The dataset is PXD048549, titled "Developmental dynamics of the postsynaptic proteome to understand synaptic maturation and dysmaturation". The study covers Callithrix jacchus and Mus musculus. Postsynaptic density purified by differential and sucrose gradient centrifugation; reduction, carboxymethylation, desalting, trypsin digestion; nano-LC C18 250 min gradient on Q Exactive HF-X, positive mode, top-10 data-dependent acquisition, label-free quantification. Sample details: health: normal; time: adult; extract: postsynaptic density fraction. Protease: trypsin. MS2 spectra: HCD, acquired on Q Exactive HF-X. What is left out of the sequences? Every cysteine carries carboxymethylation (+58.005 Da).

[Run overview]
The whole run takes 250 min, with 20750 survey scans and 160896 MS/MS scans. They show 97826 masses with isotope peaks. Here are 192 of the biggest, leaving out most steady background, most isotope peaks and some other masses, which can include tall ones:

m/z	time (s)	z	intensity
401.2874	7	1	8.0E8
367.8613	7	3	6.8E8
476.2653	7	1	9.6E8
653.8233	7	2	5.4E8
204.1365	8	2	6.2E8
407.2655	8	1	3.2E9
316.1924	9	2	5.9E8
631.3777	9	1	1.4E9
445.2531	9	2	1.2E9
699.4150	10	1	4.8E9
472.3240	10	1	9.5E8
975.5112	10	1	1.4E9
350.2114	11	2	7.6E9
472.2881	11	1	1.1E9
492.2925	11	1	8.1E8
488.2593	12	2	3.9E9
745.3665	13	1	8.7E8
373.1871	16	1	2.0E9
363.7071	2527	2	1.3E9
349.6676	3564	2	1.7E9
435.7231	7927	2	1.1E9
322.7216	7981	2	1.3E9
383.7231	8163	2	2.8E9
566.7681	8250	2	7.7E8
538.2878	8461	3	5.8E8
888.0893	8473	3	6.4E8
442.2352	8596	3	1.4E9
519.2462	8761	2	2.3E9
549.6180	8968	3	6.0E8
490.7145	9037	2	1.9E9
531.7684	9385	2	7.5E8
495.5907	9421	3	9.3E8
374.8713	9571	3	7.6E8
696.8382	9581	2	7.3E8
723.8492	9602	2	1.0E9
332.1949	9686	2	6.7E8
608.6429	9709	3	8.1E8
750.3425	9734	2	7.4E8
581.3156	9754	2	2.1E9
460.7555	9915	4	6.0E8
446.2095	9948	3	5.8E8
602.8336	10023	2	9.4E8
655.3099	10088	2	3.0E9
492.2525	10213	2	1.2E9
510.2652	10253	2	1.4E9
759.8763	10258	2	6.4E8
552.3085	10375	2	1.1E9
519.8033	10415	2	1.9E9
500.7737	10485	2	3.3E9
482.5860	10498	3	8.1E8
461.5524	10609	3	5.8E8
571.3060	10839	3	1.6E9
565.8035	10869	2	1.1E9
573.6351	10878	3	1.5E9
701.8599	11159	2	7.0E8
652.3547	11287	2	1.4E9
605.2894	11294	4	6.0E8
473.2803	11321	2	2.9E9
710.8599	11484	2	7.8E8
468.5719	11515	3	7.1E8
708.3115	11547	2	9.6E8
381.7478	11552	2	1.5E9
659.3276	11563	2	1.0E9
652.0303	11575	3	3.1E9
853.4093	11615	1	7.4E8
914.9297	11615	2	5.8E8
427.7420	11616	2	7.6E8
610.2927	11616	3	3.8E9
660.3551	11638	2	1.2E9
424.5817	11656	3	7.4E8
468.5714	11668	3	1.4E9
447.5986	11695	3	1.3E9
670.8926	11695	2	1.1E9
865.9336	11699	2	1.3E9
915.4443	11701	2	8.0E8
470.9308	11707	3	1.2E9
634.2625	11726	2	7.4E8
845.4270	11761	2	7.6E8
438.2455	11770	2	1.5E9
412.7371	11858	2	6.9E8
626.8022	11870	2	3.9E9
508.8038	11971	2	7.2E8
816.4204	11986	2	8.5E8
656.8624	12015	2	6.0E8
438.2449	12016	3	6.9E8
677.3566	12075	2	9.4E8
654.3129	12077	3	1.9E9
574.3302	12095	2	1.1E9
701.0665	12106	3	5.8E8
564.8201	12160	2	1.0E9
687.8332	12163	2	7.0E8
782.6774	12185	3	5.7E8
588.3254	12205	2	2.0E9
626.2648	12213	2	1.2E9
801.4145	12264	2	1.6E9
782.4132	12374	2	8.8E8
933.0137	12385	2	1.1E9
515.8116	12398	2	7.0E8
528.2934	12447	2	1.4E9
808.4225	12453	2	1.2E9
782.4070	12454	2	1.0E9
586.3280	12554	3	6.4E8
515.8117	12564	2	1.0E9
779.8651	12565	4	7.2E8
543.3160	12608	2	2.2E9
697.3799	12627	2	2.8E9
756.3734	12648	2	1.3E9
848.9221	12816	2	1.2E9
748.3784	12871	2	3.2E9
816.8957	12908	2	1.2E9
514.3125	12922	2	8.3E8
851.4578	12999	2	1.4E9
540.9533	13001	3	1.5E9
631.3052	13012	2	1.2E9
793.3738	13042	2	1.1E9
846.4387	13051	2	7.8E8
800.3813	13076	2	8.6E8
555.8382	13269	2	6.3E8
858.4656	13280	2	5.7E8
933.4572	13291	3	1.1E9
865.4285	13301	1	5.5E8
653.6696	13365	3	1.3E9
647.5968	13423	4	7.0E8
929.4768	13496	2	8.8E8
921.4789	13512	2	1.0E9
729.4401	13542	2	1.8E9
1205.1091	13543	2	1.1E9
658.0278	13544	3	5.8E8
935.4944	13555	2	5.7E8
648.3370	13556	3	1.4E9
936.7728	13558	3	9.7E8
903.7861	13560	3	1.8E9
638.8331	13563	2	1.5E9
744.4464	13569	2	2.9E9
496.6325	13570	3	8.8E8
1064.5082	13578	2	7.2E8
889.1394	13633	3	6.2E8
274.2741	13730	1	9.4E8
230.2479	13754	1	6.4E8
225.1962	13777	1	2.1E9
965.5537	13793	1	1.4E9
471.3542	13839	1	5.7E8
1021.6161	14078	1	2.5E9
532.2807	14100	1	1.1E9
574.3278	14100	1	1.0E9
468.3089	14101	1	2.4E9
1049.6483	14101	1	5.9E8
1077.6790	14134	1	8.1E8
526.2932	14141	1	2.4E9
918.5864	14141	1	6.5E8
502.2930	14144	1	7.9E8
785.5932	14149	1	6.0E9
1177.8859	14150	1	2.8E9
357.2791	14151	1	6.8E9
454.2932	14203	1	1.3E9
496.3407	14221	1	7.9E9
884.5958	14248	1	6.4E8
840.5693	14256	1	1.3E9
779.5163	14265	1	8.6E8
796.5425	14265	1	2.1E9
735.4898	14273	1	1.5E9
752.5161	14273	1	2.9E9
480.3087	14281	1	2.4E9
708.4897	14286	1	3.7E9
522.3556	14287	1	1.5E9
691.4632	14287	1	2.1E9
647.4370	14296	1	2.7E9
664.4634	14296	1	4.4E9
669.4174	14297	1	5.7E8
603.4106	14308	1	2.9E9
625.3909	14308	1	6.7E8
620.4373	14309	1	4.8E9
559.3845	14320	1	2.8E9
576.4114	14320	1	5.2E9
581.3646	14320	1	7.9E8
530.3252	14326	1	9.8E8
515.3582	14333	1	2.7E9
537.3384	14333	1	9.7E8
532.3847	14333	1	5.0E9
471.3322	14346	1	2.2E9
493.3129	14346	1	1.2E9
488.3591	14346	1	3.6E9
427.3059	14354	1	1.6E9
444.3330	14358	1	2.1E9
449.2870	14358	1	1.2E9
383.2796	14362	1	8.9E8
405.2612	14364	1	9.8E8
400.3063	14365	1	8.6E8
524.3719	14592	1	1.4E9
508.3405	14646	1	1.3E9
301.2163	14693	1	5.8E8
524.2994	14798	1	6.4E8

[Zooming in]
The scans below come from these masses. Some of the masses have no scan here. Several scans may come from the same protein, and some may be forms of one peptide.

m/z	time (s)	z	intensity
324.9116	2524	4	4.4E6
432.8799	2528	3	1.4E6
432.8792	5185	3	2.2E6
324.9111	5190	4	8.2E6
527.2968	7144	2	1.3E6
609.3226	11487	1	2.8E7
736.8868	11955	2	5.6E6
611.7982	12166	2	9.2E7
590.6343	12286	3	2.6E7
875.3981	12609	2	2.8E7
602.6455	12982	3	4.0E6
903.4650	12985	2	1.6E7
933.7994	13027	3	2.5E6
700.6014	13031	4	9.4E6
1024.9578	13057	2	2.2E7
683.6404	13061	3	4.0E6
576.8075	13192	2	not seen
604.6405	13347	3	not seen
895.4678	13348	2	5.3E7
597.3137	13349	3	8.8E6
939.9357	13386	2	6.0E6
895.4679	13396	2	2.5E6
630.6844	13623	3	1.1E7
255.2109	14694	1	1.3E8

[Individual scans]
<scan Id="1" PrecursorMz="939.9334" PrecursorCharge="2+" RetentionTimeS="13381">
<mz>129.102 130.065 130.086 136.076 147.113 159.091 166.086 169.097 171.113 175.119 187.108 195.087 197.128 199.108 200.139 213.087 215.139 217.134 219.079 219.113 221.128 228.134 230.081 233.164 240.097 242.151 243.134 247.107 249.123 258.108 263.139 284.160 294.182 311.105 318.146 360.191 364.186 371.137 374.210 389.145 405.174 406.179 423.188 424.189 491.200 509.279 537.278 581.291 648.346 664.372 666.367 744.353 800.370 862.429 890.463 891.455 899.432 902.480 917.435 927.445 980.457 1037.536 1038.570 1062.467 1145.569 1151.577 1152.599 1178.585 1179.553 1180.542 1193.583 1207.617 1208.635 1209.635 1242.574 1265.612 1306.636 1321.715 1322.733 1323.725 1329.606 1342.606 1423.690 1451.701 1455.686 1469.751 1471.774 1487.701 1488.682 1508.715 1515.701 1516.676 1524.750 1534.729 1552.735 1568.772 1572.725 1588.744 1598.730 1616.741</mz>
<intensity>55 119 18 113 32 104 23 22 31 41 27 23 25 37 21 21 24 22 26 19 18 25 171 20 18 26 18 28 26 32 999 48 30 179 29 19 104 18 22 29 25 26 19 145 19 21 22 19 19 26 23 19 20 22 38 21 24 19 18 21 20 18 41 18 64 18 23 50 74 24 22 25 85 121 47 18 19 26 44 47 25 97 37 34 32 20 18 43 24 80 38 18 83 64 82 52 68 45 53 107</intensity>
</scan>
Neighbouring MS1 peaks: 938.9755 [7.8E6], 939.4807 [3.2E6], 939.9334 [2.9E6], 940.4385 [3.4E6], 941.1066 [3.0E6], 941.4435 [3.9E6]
Explained peaks: 166.086 -> y1 +F; 263.139 -> y2 +P; 364.186 -> y3 +T; 1342.606 -> y11; 1455.686 -> y12 +L; 1568.772 -> y13 +L; 311.105 -> b2 +YM(+15.99); 424.189 -> b3 +L; 537.278 -> b4 +L; 1242.574 -> b10; 1329.606 -> b11 +S; 1515.701 -> b12 +W; 1616.741 -> b13 +T; 247.107 -> b2-CH4SO; 360.191 -> b3-CH4SO; 406.179 -> b3-H2O; 1178.585 -> b10-CH4SO; 1265.612 -> b11-CH4SO; 1451.701 -> b12-CH4SO; 1552.735 -> b13-CH4SO; 1598.730 -> b13-H2O; 509.279 -> a4; 1487.701 -> a12; 1588.744 -> a13; 171.113 -> int(TP-CO); 199.108 -> int(TP); 371.137 -> int(DSW-H2O); 374.210 -> int(M(+15.99)LL); 389.145 -> int(DSW); 136.076 -> Y immonium; 159.091 -> W immonium
Candidate: YM(+15.99)LLYGDRVDSWTPF
Reliability: fairly high, 90%
From: Contactin-associated protein 1 (CNTNAP1, U3F7V4)

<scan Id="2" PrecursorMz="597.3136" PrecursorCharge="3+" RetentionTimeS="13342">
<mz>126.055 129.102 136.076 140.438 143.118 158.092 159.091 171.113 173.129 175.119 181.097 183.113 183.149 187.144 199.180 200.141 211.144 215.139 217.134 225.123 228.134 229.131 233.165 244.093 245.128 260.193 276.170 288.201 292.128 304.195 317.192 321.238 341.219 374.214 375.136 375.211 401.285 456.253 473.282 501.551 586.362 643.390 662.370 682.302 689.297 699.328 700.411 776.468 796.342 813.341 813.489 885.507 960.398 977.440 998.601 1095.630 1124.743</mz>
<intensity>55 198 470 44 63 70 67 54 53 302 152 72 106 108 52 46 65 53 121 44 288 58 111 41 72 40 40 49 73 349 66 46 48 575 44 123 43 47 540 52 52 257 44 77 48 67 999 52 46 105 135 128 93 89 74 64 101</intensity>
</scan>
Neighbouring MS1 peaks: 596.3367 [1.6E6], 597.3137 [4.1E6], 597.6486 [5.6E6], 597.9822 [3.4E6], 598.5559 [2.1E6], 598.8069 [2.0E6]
Explained peaks: 175.119 -> y1 +R; 317.192 -> y3 +AA; 374.214 -> y4 +G; 473.282 -> y5 +V; 586.362 -> y6 +L; 643.390 -> y7 +G; 700.411 -> y8 +G; 813.489 -> y9 +I; 228.134 -> b2 +LN; 341.219 -> b3 +L; 456.253 -> b4 +D; 699.328 -> b6 +NE; 977.440 -> b8 +MF; 158.092 -> y1-NH3; 229.131 -> y2-NH3; 682.302 -> b6-NH3; 813.341 -> b7-NH3; 960.398 -> b8-NH3; 200.141 -> a2; 143.118 -> int(IG-CO); 171.113 -> int(IG); 244.093 -> int(NE); 375.136 -> int(NEM)
Candidate: LNLDNEMFIGGLVGAAR
Reliability: high, 99%
From: Contactin-associated protein 1 (CNTNAP1, U3F7V4)

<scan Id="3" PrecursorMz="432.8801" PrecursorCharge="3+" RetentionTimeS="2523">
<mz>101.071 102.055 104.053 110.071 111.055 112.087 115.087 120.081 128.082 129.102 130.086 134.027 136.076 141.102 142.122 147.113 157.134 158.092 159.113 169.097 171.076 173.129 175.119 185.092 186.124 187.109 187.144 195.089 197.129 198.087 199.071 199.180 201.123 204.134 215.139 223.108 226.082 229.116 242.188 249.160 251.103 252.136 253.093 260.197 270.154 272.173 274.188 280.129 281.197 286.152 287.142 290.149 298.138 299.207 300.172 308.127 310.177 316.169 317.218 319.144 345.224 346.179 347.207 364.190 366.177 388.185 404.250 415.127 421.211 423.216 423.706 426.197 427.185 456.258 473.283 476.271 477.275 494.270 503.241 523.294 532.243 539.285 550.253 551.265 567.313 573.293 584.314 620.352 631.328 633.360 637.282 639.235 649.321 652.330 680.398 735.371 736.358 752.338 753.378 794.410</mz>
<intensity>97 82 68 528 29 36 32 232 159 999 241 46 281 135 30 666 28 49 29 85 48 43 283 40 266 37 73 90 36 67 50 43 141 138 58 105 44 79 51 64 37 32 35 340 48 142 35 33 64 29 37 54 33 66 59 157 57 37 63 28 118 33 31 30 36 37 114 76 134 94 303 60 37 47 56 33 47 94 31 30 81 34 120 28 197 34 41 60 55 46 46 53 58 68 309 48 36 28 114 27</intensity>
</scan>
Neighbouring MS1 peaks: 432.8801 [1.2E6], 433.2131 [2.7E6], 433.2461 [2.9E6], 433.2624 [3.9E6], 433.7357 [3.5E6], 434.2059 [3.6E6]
Explained peaks: 175.119 -> y1 +R; 347.207 -> y3 +TA; 494.270 -> y4 +F; 631.328 -> y5 +H; 316.169 -> y5^2; 794.410 -> y6 +Y; 253.093 -> b2 +HD; 366.177 -> b3 +L; 503.241 -> b4 +H; 158.092 -> y1-NH3; 110.071 -> H immonium; 112.087 -> R-NH3 immonium; 120.081 -> F immonium; 136.076 -> Y immonium
Candidate: HDLHYHFTAR
Reliability: high, 99%
From: Contactin-associated protein 1 (CNTNAP1, U3F7V4)

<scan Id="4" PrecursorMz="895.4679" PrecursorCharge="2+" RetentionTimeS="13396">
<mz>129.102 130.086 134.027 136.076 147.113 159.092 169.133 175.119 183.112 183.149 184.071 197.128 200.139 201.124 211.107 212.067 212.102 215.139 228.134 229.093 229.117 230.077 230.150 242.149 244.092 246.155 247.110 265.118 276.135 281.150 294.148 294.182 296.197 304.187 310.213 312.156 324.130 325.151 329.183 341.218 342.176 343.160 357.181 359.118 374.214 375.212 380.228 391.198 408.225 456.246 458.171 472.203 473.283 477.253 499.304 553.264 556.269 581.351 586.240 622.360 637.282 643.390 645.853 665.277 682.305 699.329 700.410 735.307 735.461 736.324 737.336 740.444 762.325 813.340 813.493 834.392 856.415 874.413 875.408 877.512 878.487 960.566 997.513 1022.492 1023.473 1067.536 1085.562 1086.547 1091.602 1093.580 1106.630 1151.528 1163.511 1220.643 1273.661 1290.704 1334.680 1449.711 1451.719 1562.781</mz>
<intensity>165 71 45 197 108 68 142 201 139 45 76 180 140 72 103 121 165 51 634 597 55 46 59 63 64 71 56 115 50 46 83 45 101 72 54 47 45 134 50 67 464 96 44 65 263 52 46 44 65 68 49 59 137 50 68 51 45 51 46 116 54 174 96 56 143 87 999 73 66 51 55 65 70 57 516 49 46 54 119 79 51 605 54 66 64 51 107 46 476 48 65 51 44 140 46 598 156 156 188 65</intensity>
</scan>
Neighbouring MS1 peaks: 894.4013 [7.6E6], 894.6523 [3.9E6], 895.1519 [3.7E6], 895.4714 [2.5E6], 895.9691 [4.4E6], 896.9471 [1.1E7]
Same neutral mass as scan 2, at another charge. Shared peaks include that scan's b4, b6, y1, y4, y5, y7, y8 and y9.
Explained peaks: 175.119 -> y1 +R; 246.155 -> y2 +A; 374.214 -> y4 +GA; 473.283 -> y5 +V; 643.390 -> y7 +GL; 700.410 -> y8 +G; 813.493 -> y9 +I; 960.566 -> y10 +F; 1091.602 -> y11 +M; 1220.643 -> y12 +E; 1334.680 -> y13 +N; 1449.711 -> y14 +D; 228.134 -> b2 +LN; 341.218 -> b3 +L; 456.246 -> b4 +D; 699.329 -> b6 +NE; 211.107 -> b2-NH3; 553.264 -> b5-NH3; 682.305 -> b6-NH3; 813.340 -> b7-NH3; 200.139 -> a2; 201.124 -> int(LD-CO); 229.117 -> int(LD); 230.077 -> int(DN); 244.092 -> int(NE); 343.160 -> int(NLD); 359.118 -> int(DNE); 472.203 -> int(LDNE)
Candidate: LNLDNEMFIGGLVGAAR
Reliability: high, 99%
From: Contactin-associated protein 1 (CNTNAP1, U3F7V4)

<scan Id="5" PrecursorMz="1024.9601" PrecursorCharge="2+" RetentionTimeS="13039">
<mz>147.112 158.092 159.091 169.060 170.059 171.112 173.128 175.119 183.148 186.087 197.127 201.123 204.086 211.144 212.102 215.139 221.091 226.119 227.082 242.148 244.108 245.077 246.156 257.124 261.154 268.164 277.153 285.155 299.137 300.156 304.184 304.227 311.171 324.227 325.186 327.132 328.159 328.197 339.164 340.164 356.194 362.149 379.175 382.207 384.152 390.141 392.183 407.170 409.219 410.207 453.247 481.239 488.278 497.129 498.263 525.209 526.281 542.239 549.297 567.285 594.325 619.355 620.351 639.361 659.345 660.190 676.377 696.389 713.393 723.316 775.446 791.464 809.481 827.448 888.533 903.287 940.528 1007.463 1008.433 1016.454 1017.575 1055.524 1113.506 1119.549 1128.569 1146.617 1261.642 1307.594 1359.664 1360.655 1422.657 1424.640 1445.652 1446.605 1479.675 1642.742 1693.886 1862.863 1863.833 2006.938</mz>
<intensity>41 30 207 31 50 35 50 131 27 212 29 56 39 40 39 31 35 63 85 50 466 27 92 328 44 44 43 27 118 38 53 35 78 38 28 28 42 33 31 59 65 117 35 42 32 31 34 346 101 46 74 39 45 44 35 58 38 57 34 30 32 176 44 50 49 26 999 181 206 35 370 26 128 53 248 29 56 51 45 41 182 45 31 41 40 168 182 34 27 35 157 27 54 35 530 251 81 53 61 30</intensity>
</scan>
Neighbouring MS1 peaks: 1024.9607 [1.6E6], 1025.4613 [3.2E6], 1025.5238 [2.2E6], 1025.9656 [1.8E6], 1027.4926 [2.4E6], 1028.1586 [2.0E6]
Explained peaks: 175.119 -> y1 +R; 246.156 -> y2 +A; 409.219 -> y3 +Y; 619.355 -> y5 +PL; 676.377 -> y6 +G; 775.446 -> y7 +V; 888.533 -> y8 +L; 1017.575 -> y9 +E; 1146.617 -> y10 +E; 1261.642 -> y11 +D; 1422.657 -> y12 +C; 1479.675 -> y13 +G; 1642.742 -> y14 +Y; 244.108 -> b2 +WG; 407.170 -> b3 +Y; 158.092 -> y1-NH3; 659.345 -> y6-NH3; 379.175 -> a3; 183.148 -> int(PL-CO); 211.144 -> int(PL); 221.091 -> int(GY); 245.077 -> int(DE); 268.164 -> int(GPL); 277.153 -> int(LY); 299.137 -> int(YY-CO); 327.132 -> int(YY); 159.091 -> W immonium
Candidate: WGYYGCDEELVGPLYAR
Reliability: high, 99%
From: Contactin-associated protein 1 (CNTNAP1, U3F7V4)

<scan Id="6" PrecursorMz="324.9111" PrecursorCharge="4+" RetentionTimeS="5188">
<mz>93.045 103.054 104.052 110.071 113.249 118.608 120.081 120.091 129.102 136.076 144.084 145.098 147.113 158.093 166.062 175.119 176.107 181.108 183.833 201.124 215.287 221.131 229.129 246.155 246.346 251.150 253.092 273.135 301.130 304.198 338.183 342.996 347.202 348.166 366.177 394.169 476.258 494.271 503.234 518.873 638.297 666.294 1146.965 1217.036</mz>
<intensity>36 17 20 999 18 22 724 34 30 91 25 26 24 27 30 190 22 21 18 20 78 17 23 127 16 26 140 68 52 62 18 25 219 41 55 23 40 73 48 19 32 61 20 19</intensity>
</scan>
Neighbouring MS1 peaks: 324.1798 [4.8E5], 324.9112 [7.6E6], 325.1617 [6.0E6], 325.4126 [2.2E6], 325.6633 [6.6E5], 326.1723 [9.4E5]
Same neutral mass as scan 3, at another charge, but 44 min later. Shared peaks include that scan's b2, b3, b4, y1, y3 and y4.
Explained peaks: 175.119 -> y1 +R; 246.155 -> y2 +A; 347.202 -> y3 +T; 494.271 -> y4 +F; 253.092 -> b2 +HD; 366.177 -> b3 +L; 503.234 -> b4 +H; 666.294 -> b5 +Y; 158.093 -> y1-NH3; 229.129 -> y2-NH3; 476.258 -> y4-H2O; 348.166 -> b3-H2O; 338.183 -> a3; 251.150 -> int(LH); 273.135 -> int(HY-CO); 301.130 -> int(HY); 110.071 -> H immonium; 120.081 -> F immonium; 136.076 -> Y immonium
Candidate: HDLHYHFTAR
Reliability: high, 99%
From: Contactin-associated protein 1 (CNTNAP1, U3F7V4)

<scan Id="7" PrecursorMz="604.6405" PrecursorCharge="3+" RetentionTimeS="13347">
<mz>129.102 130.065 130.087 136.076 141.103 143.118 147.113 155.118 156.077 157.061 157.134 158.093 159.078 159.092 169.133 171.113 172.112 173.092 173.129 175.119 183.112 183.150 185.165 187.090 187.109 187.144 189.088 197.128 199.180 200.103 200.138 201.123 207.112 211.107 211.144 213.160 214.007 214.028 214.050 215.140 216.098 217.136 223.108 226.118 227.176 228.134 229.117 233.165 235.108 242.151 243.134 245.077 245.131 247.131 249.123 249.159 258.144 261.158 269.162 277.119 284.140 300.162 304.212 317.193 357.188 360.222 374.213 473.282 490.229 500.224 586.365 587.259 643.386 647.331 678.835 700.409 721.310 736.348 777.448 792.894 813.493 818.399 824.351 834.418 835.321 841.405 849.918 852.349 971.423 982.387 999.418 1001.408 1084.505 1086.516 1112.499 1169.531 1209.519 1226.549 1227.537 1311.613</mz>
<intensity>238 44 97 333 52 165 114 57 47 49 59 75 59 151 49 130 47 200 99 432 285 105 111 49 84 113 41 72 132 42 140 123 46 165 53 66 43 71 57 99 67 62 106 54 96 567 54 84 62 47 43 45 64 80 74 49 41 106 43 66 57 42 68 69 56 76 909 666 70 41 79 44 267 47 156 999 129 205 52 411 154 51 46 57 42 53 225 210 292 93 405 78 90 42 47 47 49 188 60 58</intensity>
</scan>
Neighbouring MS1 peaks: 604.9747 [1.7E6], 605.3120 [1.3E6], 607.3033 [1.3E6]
Compared with scan 4, this peptide measures about 21.98 Da heavier. Recurring here: scan 4's b2, y1, y4, y5, y7, y8 and y9. Shifted by that mass: that scan's b6 to 721.310.
Explained peaks: 175.119 -> y1 +R; 317.193 -> y3 +AA; 374.213 -> y4 +G; 473.282 -> y5 +V; 586.365 -> y6 +L; 643.386 -> y7 +G; 700.409 -> y8 +G; 813.493 -> y9 +I; 678.835 -> y13^2; 736.348 -> y14^2 +D; 792.894 -> y15^2 +L; 849.918 -> y16^2 +N; 228.134 -> b2 +LN; 721.310 -> b6; 852.349 -> b7 +M; 999.418 -> b8 +F; 1112.499 -> b9 +I; 1169.531 -> b10 +G; 1226.549 -> b11 +G; 158.093 -> y1-NH3; 300.162 -> y3-NH3; 357.188 -> y4-NH3; 841.405 -> y16-NH3^2; 211.107 -> b2-NH3; 835.321 -> b7-NH3; 982.387 -> b8-NH3; 1209.519 -> b11-NH3; 200.138 -> a2; 824.351 -> a7; 971.423 -> a8; 1084.505 -> a9; 143.118 -> int(IG-CO); 171.113 -> int(IG); 185.165 -> int(LV-CO); 200.103 -> int(GAA); 201.123 -> int(LD-CO); 213.160 -> int(LV); 229.117 -> int(LD); 233.165 -> int(FI-CO); 261.158 -> int(FI)
Candidate: LNLDNEMFIGGLVGAAR with a sodium ion in place of a proton (+21.982 Da); the site is not settled
Reliability: fairly high, 90%
From: Contactin-associated protein 1 (CNTNAP1, U3F7V4)

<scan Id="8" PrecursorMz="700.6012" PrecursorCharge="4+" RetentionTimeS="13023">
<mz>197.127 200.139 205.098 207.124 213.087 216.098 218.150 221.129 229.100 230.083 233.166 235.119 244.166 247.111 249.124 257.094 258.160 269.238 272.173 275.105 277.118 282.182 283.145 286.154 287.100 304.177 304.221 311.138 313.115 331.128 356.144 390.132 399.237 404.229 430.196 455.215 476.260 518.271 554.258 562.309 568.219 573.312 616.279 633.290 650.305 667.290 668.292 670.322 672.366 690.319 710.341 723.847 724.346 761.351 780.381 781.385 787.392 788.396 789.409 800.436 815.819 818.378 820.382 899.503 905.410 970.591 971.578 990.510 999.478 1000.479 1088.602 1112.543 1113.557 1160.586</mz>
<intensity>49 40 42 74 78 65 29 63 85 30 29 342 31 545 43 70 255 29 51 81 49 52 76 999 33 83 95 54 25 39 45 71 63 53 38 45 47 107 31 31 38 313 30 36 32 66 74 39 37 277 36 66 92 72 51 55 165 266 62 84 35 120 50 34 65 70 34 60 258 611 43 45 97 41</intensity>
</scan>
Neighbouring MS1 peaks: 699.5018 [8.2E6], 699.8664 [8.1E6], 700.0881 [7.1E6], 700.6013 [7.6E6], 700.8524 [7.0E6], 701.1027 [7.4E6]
Explained peaks: 272.173 -> y2 +PR; 476.260 -> y4 +GF; 573.312 -> y5 +P; 800.436 -> y7 +QV; 899.503 -> y8 +V; 990.510 -> y18^2; 275.105 -> b2 +CL; 390.132 -> b3 +D; 1000.479 -> b18^2; 257.094 -> b2-H2O; 247.111 -> a2
Candidate: CLDPVPHPINFGGPHNFVQVPGFPR
Reliability: fairly high, 90%
From: Contactin-associated protein 1 (CNTNAP1, U3F7V4)

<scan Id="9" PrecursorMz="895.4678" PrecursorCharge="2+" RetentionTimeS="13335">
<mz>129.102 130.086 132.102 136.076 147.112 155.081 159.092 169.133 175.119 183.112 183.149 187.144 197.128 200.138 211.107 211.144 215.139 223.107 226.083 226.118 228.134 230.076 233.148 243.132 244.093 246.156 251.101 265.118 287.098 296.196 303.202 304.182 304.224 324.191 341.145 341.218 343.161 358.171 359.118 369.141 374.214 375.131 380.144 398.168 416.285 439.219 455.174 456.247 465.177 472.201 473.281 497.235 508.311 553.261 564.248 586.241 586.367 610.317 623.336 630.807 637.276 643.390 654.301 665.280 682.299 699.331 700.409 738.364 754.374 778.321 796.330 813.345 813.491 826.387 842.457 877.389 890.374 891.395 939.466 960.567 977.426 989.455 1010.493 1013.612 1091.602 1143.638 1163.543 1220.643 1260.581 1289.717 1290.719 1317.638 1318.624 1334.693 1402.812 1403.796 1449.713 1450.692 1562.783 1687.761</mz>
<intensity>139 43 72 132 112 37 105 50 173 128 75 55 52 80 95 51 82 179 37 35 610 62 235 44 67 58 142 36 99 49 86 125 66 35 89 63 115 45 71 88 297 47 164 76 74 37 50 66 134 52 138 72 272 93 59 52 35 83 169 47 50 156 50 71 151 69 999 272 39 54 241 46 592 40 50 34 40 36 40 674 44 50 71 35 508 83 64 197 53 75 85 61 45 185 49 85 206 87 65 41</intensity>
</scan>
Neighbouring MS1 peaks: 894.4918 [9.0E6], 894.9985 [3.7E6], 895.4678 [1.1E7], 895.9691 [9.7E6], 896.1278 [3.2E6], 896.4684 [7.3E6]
Same precursor as scan 4. Shared peaks include that scan's y7, y8, y9, y10, y11, y12, y13 and y14.
Explained peaks: 175.119 -> y1 +R; 246.156 -> y2 +A; 374.214 -> y4 +GA; 473.281 -> y5 +V; 586.367 -> y6 +L; 643.390 -> y7 +G; 700.409 -> y8 +G; 813.491 -> y9 +I; 960.567 -> y10 +F; 1091.602 -> y11 +M; 1220.643 -> y12 +E; 1334.693 -> y13 +N; 1449.713 -> y14 +D; 1562.783 -> y15 +L; 228.134 -> b2 +LN; 341.218 -> b3 +L; 456.247 -> b4 +D; 699.331 -> b6 +NE; 1317.638 -> b12; 211.107 -> b2-NH3; 324.191 -> b3-NH3; 439.219 -> b4-NH3; 553.261 -> b5-NH3; 682.299 -> b6-NH3; 813.345 -> b7-NH3; 200.138 -> a2; 226.083 -> int(NE-H2O); 230.076 -> int(DN); 244.093 -> int(NE); 343.161 -> int(NLD); 359.118 -> int(DNE); 375.131 -> int(NEM); 472.201 -> int(LDNE)
Candidate: LNLDNEMFIGGLVGAAR
Reliability: high, 99%
From: Contactin-associated protein 1 (CNTNAP1, U3F7V4)

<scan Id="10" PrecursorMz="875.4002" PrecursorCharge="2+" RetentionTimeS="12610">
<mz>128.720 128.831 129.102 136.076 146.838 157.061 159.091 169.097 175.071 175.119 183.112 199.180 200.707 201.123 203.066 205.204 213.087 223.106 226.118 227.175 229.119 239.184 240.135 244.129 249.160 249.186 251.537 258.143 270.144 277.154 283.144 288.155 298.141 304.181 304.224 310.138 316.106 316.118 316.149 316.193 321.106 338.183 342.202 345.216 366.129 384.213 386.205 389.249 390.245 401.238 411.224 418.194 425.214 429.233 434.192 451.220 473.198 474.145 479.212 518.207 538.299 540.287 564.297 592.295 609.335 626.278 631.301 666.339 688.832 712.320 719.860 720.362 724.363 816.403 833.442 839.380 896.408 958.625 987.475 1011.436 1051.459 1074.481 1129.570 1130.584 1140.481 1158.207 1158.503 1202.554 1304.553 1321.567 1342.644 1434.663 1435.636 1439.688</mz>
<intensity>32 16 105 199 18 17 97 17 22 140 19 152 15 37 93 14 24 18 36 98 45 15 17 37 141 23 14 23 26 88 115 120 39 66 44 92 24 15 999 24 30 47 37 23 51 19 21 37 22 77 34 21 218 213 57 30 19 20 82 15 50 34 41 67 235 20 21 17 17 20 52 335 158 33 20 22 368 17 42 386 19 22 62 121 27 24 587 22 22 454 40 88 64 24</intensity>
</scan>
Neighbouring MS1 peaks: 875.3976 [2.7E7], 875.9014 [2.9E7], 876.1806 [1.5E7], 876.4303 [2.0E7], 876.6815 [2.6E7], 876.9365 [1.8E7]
Explained peaks: 175.119 -> y1 +R; 338.183 -> y2 +Y; 425.214 -> y3 +S; 538.299 -> y4 +I; 609.335 -> y5 +A; 724.363 -> y6 +D; 839.380 -> y7 +D; 896.408 -> y8 +G; 1011.436 -> y9 +D; 1158.503 -> y10 +F; 1321.567 -> y11 +Y; 1434.663 -> y12 +L; 203.066 -> b2 +SD; 316.149 -> b3 +I; 429.233 -> b4 +L; 592.295 -> b5 +Y; 298.141 -> b3-H2O; 411.224 -> b4-H2O; 175.071 -> a2; 288.155 -> a3; 401.238 -> a4; 183.112 -> int(IS-H2O); 199.180 -> int(IL-CO); 201.123 -> int(IS); 227.175 -> int(IL); 229.119 -> int(DI); 249.160 -> int(LY-CO); 277.154 -> int(LY); 342.202 -> int(DIL); 136.076 -> Y immonium
Candidate: SDILYFDGDDAISYR
Reliability: high, 99%
From: Contactin-associated protein 1 (CNTNAP1, U3F7V4)

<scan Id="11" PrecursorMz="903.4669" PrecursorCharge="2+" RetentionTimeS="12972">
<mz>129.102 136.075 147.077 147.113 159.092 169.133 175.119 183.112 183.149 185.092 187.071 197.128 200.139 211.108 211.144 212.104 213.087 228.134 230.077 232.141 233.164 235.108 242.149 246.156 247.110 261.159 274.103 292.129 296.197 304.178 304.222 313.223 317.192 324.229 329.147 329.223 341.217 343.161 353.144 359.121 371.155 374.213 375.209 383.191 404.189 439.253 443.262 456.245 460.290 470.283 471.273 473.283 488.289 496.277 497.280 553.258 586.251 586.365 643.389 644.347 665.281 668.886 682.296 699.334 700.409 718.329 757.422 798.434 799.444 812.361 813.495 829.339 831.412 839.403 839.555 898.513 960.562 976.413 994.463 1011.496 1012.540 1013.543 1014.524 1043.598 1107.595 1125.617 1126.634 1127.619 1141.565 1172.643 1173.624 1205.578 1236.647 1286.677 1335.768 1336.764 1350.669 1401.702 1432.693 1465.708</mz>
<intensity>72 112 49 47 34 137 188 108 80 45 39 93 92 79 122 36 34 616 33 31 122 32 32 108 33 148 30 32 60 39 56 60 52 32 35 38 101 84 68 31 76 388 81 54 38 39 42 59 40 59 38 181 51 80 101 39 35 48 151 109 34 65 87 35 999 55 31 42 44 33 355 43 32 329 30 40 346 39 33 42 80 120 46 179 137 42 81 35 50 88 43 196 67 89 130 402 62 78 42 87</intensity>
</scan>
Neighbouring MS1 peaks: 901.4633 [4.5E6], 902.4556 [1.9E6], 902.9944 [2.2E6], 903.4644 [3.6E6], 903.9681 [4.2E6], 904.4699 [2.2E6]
Compared with scan 4, the neutral mass is about 16.00 Da heavier. Recurring here: that scan's y1, y2, y4, y5, y7, y8, y9 and y10. Shifted by that mass: scan 4's y11 to 1107.595, y12 to 1236.647, y13 to 1350.669, y14 to 1465.708.
Explained peaks: 175.119 -> y1 +R; 246.156 -> y2 +A; 317.192 -> y3 +A; 374.213 -> y4 +G; 473.283 -> y5 +V; 586.365 -> y6 +L; 643.389 -> y7 +G; 700.409 -> y8 +G; 813.495 -> y9 +I; 960.562 -> y10 +F; 1107.595 -> y11 +M(+15.99); 1236.647 -> y12 +E; 1350.669 -> y13 +N; 1465.708 -> y14 +D; 228.134 -> b2 +LN; 341.217 -> b3 +L; 456.245 -> b4 +D; 699.334 -> b6 +NE; 1043.598 -> y11-CH4SO; 1172.643 -> y12-CH4SO; 1286.677 -> y13-CH4SO; 1401.702 -> y14-CH4SO; 211.108 -> b2-NH3; 553.258 -> b5-NH3; 682.296 -> b6-NH3; 829.339 -> b7-NH3; 976.413 -> b8-NH3; 200.139 -> a2; 313.223 -> a3; 230.077 -> int(DN); 233.164 -> int(FI-CO); 261.159 -> int(FI); 343.161 -> int(NLD); 359.121 -> int(DNE)
Candidate: LNLDNEM(+15.99)FIGGLVGAAR
Reliability: high, 99%
From: Contactin-associated protein 1 (CNTNAP1, U3F7V4)

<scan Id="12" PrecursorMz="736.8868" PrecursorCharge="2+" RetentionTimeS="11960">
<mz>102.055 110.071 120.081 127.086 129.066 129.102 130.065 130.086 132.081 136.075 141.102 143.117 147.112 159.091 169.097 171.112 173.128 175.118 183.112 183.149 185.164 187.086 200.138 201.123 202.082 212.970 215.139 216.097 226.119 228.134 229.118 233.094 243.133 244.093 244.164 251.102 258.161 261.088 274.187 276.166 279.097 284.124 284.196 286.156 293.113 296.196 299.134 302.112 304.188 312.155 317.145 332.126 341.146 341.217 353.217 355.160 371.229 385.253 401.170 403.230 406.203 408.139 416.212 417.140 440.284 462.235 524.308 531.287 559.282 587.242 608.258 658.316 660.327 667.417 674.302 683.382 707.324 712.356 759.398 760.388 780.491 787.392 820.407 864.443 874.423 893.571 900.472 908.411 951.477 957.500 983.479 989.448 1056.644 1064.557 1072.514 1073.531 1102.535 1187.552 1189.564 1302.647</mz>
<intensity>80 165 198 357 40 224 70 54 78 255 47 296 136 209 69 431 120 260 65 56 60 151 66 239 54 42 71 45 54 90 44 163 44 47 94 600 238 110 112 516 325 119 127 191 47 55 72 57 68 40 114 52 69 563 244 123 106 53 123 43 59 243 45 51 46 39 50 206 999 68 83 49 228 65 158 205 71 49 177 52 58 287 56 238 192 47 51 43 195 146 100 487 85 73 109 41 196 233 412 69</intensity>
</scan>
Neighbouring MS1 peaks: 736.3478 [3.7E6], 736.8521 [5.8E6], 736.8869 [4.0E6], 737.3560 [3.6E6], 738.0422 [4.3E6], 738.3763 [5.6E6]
Explained peaks: 175.118 -> y1 +R; 274.187 -> y2 +V; 403.230 -> y3 +E; 531.287 -> y5 +GA; 660.327 -> y6 +E; 759.398 -> y7 +V; 874.423 -> y8 +D; 989.448 -> y9 +D; 1102.535 -> y10 +I; 1189.564 -> y11 +S; 1302.647 -> y12 +I; 171.112 -> b2 +AV; 284.196 -> b3 +I; 371.229 -> b4 +S; 353.217 -> b4-H2O; 143.117 -> a2; 102.055 -> E immonium
Candidate: AVISIDDVEGAEVR
Reliability: high, 99%
From: Contactin-associated protein 1 (CNTNAP1, U3F7V4)

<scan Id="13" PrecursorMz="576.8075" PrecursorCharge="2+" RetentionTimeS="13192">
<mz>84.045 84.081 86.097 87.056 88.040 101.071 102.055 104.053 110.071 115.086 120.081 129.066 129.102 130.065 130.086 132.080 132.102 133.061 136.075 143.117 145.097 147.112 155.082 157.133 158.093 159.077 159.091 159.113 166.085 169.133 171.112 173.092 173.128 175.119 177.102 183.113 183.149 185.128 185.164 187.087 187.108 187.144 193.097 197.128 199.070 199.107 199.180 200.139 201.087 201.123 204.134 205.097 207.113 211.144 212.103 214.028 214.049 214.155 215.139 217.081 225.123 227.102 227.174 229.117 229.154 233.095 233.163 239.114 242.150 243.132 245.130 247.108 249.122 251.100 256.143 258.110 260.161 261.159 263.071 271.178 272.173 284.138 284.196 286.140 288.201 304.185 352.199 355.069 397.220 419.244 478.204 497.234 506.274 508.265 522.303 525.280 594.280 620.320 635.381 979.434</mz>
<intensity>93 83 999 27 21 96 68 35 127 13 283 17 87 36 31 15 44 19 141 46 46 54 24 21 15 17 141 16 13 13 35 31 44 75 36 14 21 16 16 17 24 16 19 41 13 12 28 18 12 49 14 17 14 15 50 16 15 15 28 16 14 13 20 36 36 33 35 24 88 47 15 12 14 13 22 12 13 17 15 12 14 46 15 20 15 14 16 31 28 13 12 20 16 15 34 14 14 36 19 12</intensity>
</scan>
Explained peaks: 132.102 -> y1 +I; 260.161 -> y2 +Q; 171.112 -> b2 +IG; 286.140 -> b3 +D; 497.234 -> b5 +PN; 594.280 -> b6 +P; 242.150 -> y2-H2O; 243.132 -> y2-NH3; 143.117 -> a2; 397.220 -> int(PWL); 525.280 -> int(PWLQ); 84.045 -> Q-NH3 immonium; 86.097 -> L/I immonium; 87.056 -> N immonium; 88.040 -> D immonium; 101.071 -> Q immonium; 159.091 -> W immonium
Candidate: IGDPNPWLQI
Reliability: medium, 70%
From: Contactin-associated protein 1 (CNTNAP1, U3F7V4), if the peptide is right

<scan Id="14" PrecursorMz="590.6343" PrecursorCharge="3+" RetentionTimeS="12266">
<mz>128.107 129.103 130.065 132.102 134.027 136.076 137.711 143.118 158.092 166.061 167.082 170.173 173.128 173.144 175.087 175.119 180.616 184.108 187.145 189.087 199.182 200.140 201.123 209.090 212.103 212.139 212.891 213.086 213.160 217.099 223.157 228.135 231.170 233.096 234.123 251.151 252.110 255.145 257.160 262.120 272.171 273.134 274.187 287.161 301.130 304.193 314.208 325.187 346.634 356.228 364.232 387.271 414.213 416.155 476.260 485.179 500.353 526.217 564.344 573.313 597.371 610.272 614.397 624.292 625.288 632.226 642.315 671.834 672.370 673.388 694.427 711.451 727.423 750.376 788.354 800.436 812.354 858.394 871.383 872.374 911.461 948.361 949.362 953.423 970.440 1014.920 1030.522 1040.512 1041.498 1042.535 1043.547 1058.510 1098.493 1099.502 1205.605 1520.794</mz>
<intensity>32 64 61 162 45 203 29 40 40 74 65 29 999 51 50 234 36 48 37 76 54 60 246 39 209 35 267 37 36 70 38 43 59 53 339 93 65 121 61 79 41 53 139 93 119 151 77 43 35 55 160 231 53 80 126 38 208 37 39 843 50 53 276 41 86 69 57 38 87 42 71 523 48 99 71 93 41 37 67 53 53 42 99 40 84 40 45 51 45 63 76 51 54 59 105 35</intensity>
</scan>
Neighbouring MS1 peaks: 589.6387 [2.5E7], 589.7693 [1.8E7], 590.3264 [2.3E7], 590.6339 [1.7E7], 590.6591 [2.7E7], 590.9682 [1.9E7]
Compared with scan 8, this peptide measures about 1029.49 Da lighter. Recurring here: that scan's y2, y4, y5 and y7.
Explained peaks: 175.119 -> y1 +R; 272.171 -> y2 +P; 476.260 -> y4 +GF; 573.313 -> y5 +P; 287.161 -> y5^2; 800.436 -> y7 +QV; 262.120 -> b2 +NF; 610.272 -> b6; 871.383 -> b8 +NF; 970.440 -> b9 +V; 1098.493 -> b10 +Q; 158.092 -> y1-NH3; 255.145 -> y2-NH3; 301.130 -> b3-H2O; 953.423 -> b9-NH3; 234.123 -> a2; 212.103 -> int(GGP); 325.187 -> int(QVP); 1099.502 -> b10 M+1
Candidate: NFGGPHNFVQVPGFPR
Reliability: high, 99%
From: Contactin-associated protein 1 (CNTNAP1, U3F7V4)

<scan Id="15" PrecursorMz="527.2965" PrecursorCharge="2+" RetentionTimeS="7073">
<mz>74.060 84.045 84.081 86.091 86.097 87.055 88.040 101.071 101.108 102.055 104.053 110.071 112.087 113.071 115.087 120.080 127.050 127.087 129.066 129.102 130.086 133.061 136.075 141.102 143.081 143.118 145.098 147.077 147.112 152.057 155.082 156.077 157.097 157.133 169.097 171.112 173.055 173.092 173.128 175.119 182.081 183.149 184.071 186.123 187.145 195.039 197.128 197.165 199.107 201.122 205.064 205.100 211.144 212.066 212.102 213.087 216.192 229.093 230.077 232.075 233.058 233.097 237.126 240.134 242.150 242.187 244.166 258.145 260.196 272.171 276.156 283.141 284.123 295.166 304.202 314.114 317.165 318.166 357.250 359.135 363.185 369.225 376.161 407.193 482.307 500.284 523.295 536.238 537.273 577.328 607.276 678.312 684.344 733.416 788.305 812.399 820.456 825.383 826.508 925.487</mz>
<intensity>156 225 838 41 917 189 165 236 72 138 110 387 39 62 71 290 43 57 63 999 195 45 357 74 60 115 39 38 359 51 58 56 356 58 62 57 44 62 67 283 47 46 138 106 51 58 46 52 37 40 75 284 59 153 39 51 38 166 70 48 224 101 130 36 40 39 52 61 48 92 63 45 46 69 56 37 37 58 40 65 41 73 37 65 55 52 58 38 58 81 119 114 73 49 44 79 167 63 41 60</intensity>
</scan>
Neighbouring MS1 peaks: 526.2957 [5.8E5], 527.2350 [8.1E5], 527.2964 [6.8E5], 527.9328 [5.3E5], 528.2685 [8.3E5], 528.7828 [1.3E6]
Explained peaks: 175.119 -> y1 +R; 537.273 -> y5; 684.344 -> y6 +F; 812.399 -> y7 +Q; 925.487 -> y8 +L; 242.187 -> b2 +KL; 500.284 -> b4-NH3; 101.108 -> a1; 84.045 -> Q-NH3 immonium; 84.081 -> K-NH3 immonium; 86.097 -> L/I immonium; 101.071 -> Q immonium; 112.087 -> R-NH3 immonium; 120.080 -> F immonium; 136.075 -> Y immonium
Candidate: KLQFAAGYR
Reliability: high, 98%
From: Contactin-associated protein 1 (CNTNAP1, U3F7V4)
Probable second peptide in the scan: NNFAAEMEK [z=2] - 147.112 -> y1; 229.093 -> b2; 276.156 -> y2; 376.161 -> b3; 407.193 -> y3; 536.238 -> y4; 607.276 -> y5; 678.312 -> y6; 825.383 -> y7

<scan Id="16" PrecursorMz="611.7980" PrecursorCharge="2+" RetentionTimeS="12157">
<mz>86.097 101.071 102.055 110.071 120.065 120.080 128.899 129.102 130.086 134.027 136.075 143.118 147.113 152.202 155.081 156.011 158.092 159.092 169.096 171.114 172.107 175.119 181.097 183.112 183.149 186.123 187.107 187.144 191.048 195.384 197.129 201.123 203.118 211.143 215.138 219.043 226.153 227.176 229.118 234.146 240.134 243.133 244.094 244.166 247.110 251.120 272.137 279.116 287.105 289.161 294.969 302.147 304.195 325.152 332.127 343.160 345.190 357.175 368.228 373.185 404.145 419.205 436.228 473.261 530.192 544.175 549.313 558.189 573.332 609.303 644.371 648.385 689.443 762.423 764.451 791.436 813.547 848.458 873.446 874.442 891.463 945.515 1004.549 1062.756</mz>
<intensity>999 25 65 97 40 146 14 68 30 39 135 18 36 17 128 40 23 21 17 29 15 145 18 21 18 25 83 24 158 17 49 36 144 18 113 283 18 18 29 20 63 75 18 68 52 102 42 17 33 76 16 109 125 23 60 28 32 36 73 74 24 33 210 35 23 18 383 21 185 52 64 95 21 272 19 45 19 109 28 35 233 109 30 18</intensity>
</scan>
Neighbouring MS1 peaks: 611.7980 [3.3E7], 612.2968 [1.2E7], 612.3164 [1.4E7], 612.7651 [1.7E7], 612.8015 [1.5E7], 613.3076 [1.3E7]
Explained peaks: 175.119 -> y1 +R; 289.161 -> y2 +N; 436.228 -> y3 +F; 549.313 -> y4 +I; 648.385 -> y5 +V; 762.423 -> y6 +N; 891.463 -> y7 +E; 1004.549 -> y8 +I; 219.043 -> b2 +GC; 332.127 -> b3 +I; 158.092 -> y1-NH3; 272.137 -> y2-NH3; 419.205 -> y3-NH3; 874.442 -> y7-NH3; 558.189 -> b5-NH3; 191.048 -> a2; 215.138 -> int(IE-CO); 243.133 -> int(IE); 244.094 -> int(EN); 325.152 -> int(ENV-H2O); 343.160 -> int(ENV); 357.175 -> int(IEN); 404.145 -> int(CIE); 86.097 -> L/I immonium; 102.055 -> E immonium; 120.080 -> F immonium
Candidate: GCIENVIFNR
Reliability: high, 99%
From: Contactin-associated protein 1 (CNTNAP1, U3F7V4)

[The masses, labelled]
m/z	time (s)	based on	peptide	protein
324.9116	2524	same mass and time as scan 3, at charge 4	HDLHYHFTAR	CNTNAP1
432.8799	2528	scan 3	HDLHYHFTAR	CNTNAP1
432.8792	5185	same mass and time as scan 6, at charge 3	HDLHYHFTAR	CNTNAP1
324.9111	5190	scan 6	HDLHYHFTAR	CNTNAP1
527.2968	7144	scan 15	KLQFAAGYR	CNTNAP1
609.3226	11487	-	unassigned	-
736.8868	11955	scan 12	AVISIDDVEGAEVR	CNTNAP1
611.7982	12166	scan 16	GCIENVIFNR	CNTNAP1
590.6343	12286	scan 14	NFGGPHNFVQVPGFPR	CNTNAP1
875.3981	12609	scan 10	SDILYFDGDDAISYR	CNTNAP1
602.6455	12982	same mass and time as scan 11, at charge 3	LNLDNEM(+15.99)FIGGLVGAAR	CNTNAP1
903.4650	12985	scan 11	LNLDNEM(+15.99)FIGGLVGAAR	CNTNAP1
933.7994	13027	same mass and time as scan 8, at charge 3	CLDPVPHPINFGGPHNFVQVPGFPR	CNTNAP1
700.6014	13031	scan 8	CLDPVPHPINFGGPHNFVQVPGFPR	CNTNAP1
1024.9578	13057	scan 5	WGYYGCDEELVGPLYAR	CNTNAP1
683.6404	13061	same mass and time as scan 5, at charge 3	WGYYGCDEELVGPLYAR	CNTNAP1
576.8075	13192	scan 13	IGDPNPWLQI (uncertain)	CNTNAP1, if the peptide is right
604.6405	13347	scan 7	LNLDNEMFIGGLVGAAR and a sodium ion in place of a proton (+21.982 Da), position not fixed by the fragments	CNTNAP1
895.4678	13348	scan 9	LNLDNEMFIGGLVGAAR	CNTNAP1
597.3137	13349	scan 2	LNLDNEMFIGGLVGAAR	CNTNAP1
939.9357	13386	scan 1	YM(+15.99)LLYGDRVDSWTPF	CNTNAP1
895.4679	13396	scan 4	LNLDNEMFIGGLVGAAR	CNTNAP1
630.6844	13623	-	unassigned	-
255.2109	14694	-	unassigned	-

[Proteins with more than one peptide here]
- Scans 1, 2, 3, 4, 5, 6, 7, 8, 9, 10, 11, 12, 14, 15 and 16: 10 peptides of Contactin-associated protein 1 (CNTNAP1, U3F7V4). These scans cover residues 19-35, 99-113, 134-143, 171-185, 294-310, 321-330, 354-378, 429-437 and 455-468 of its 1377 residues. Scan 13 may belong here too.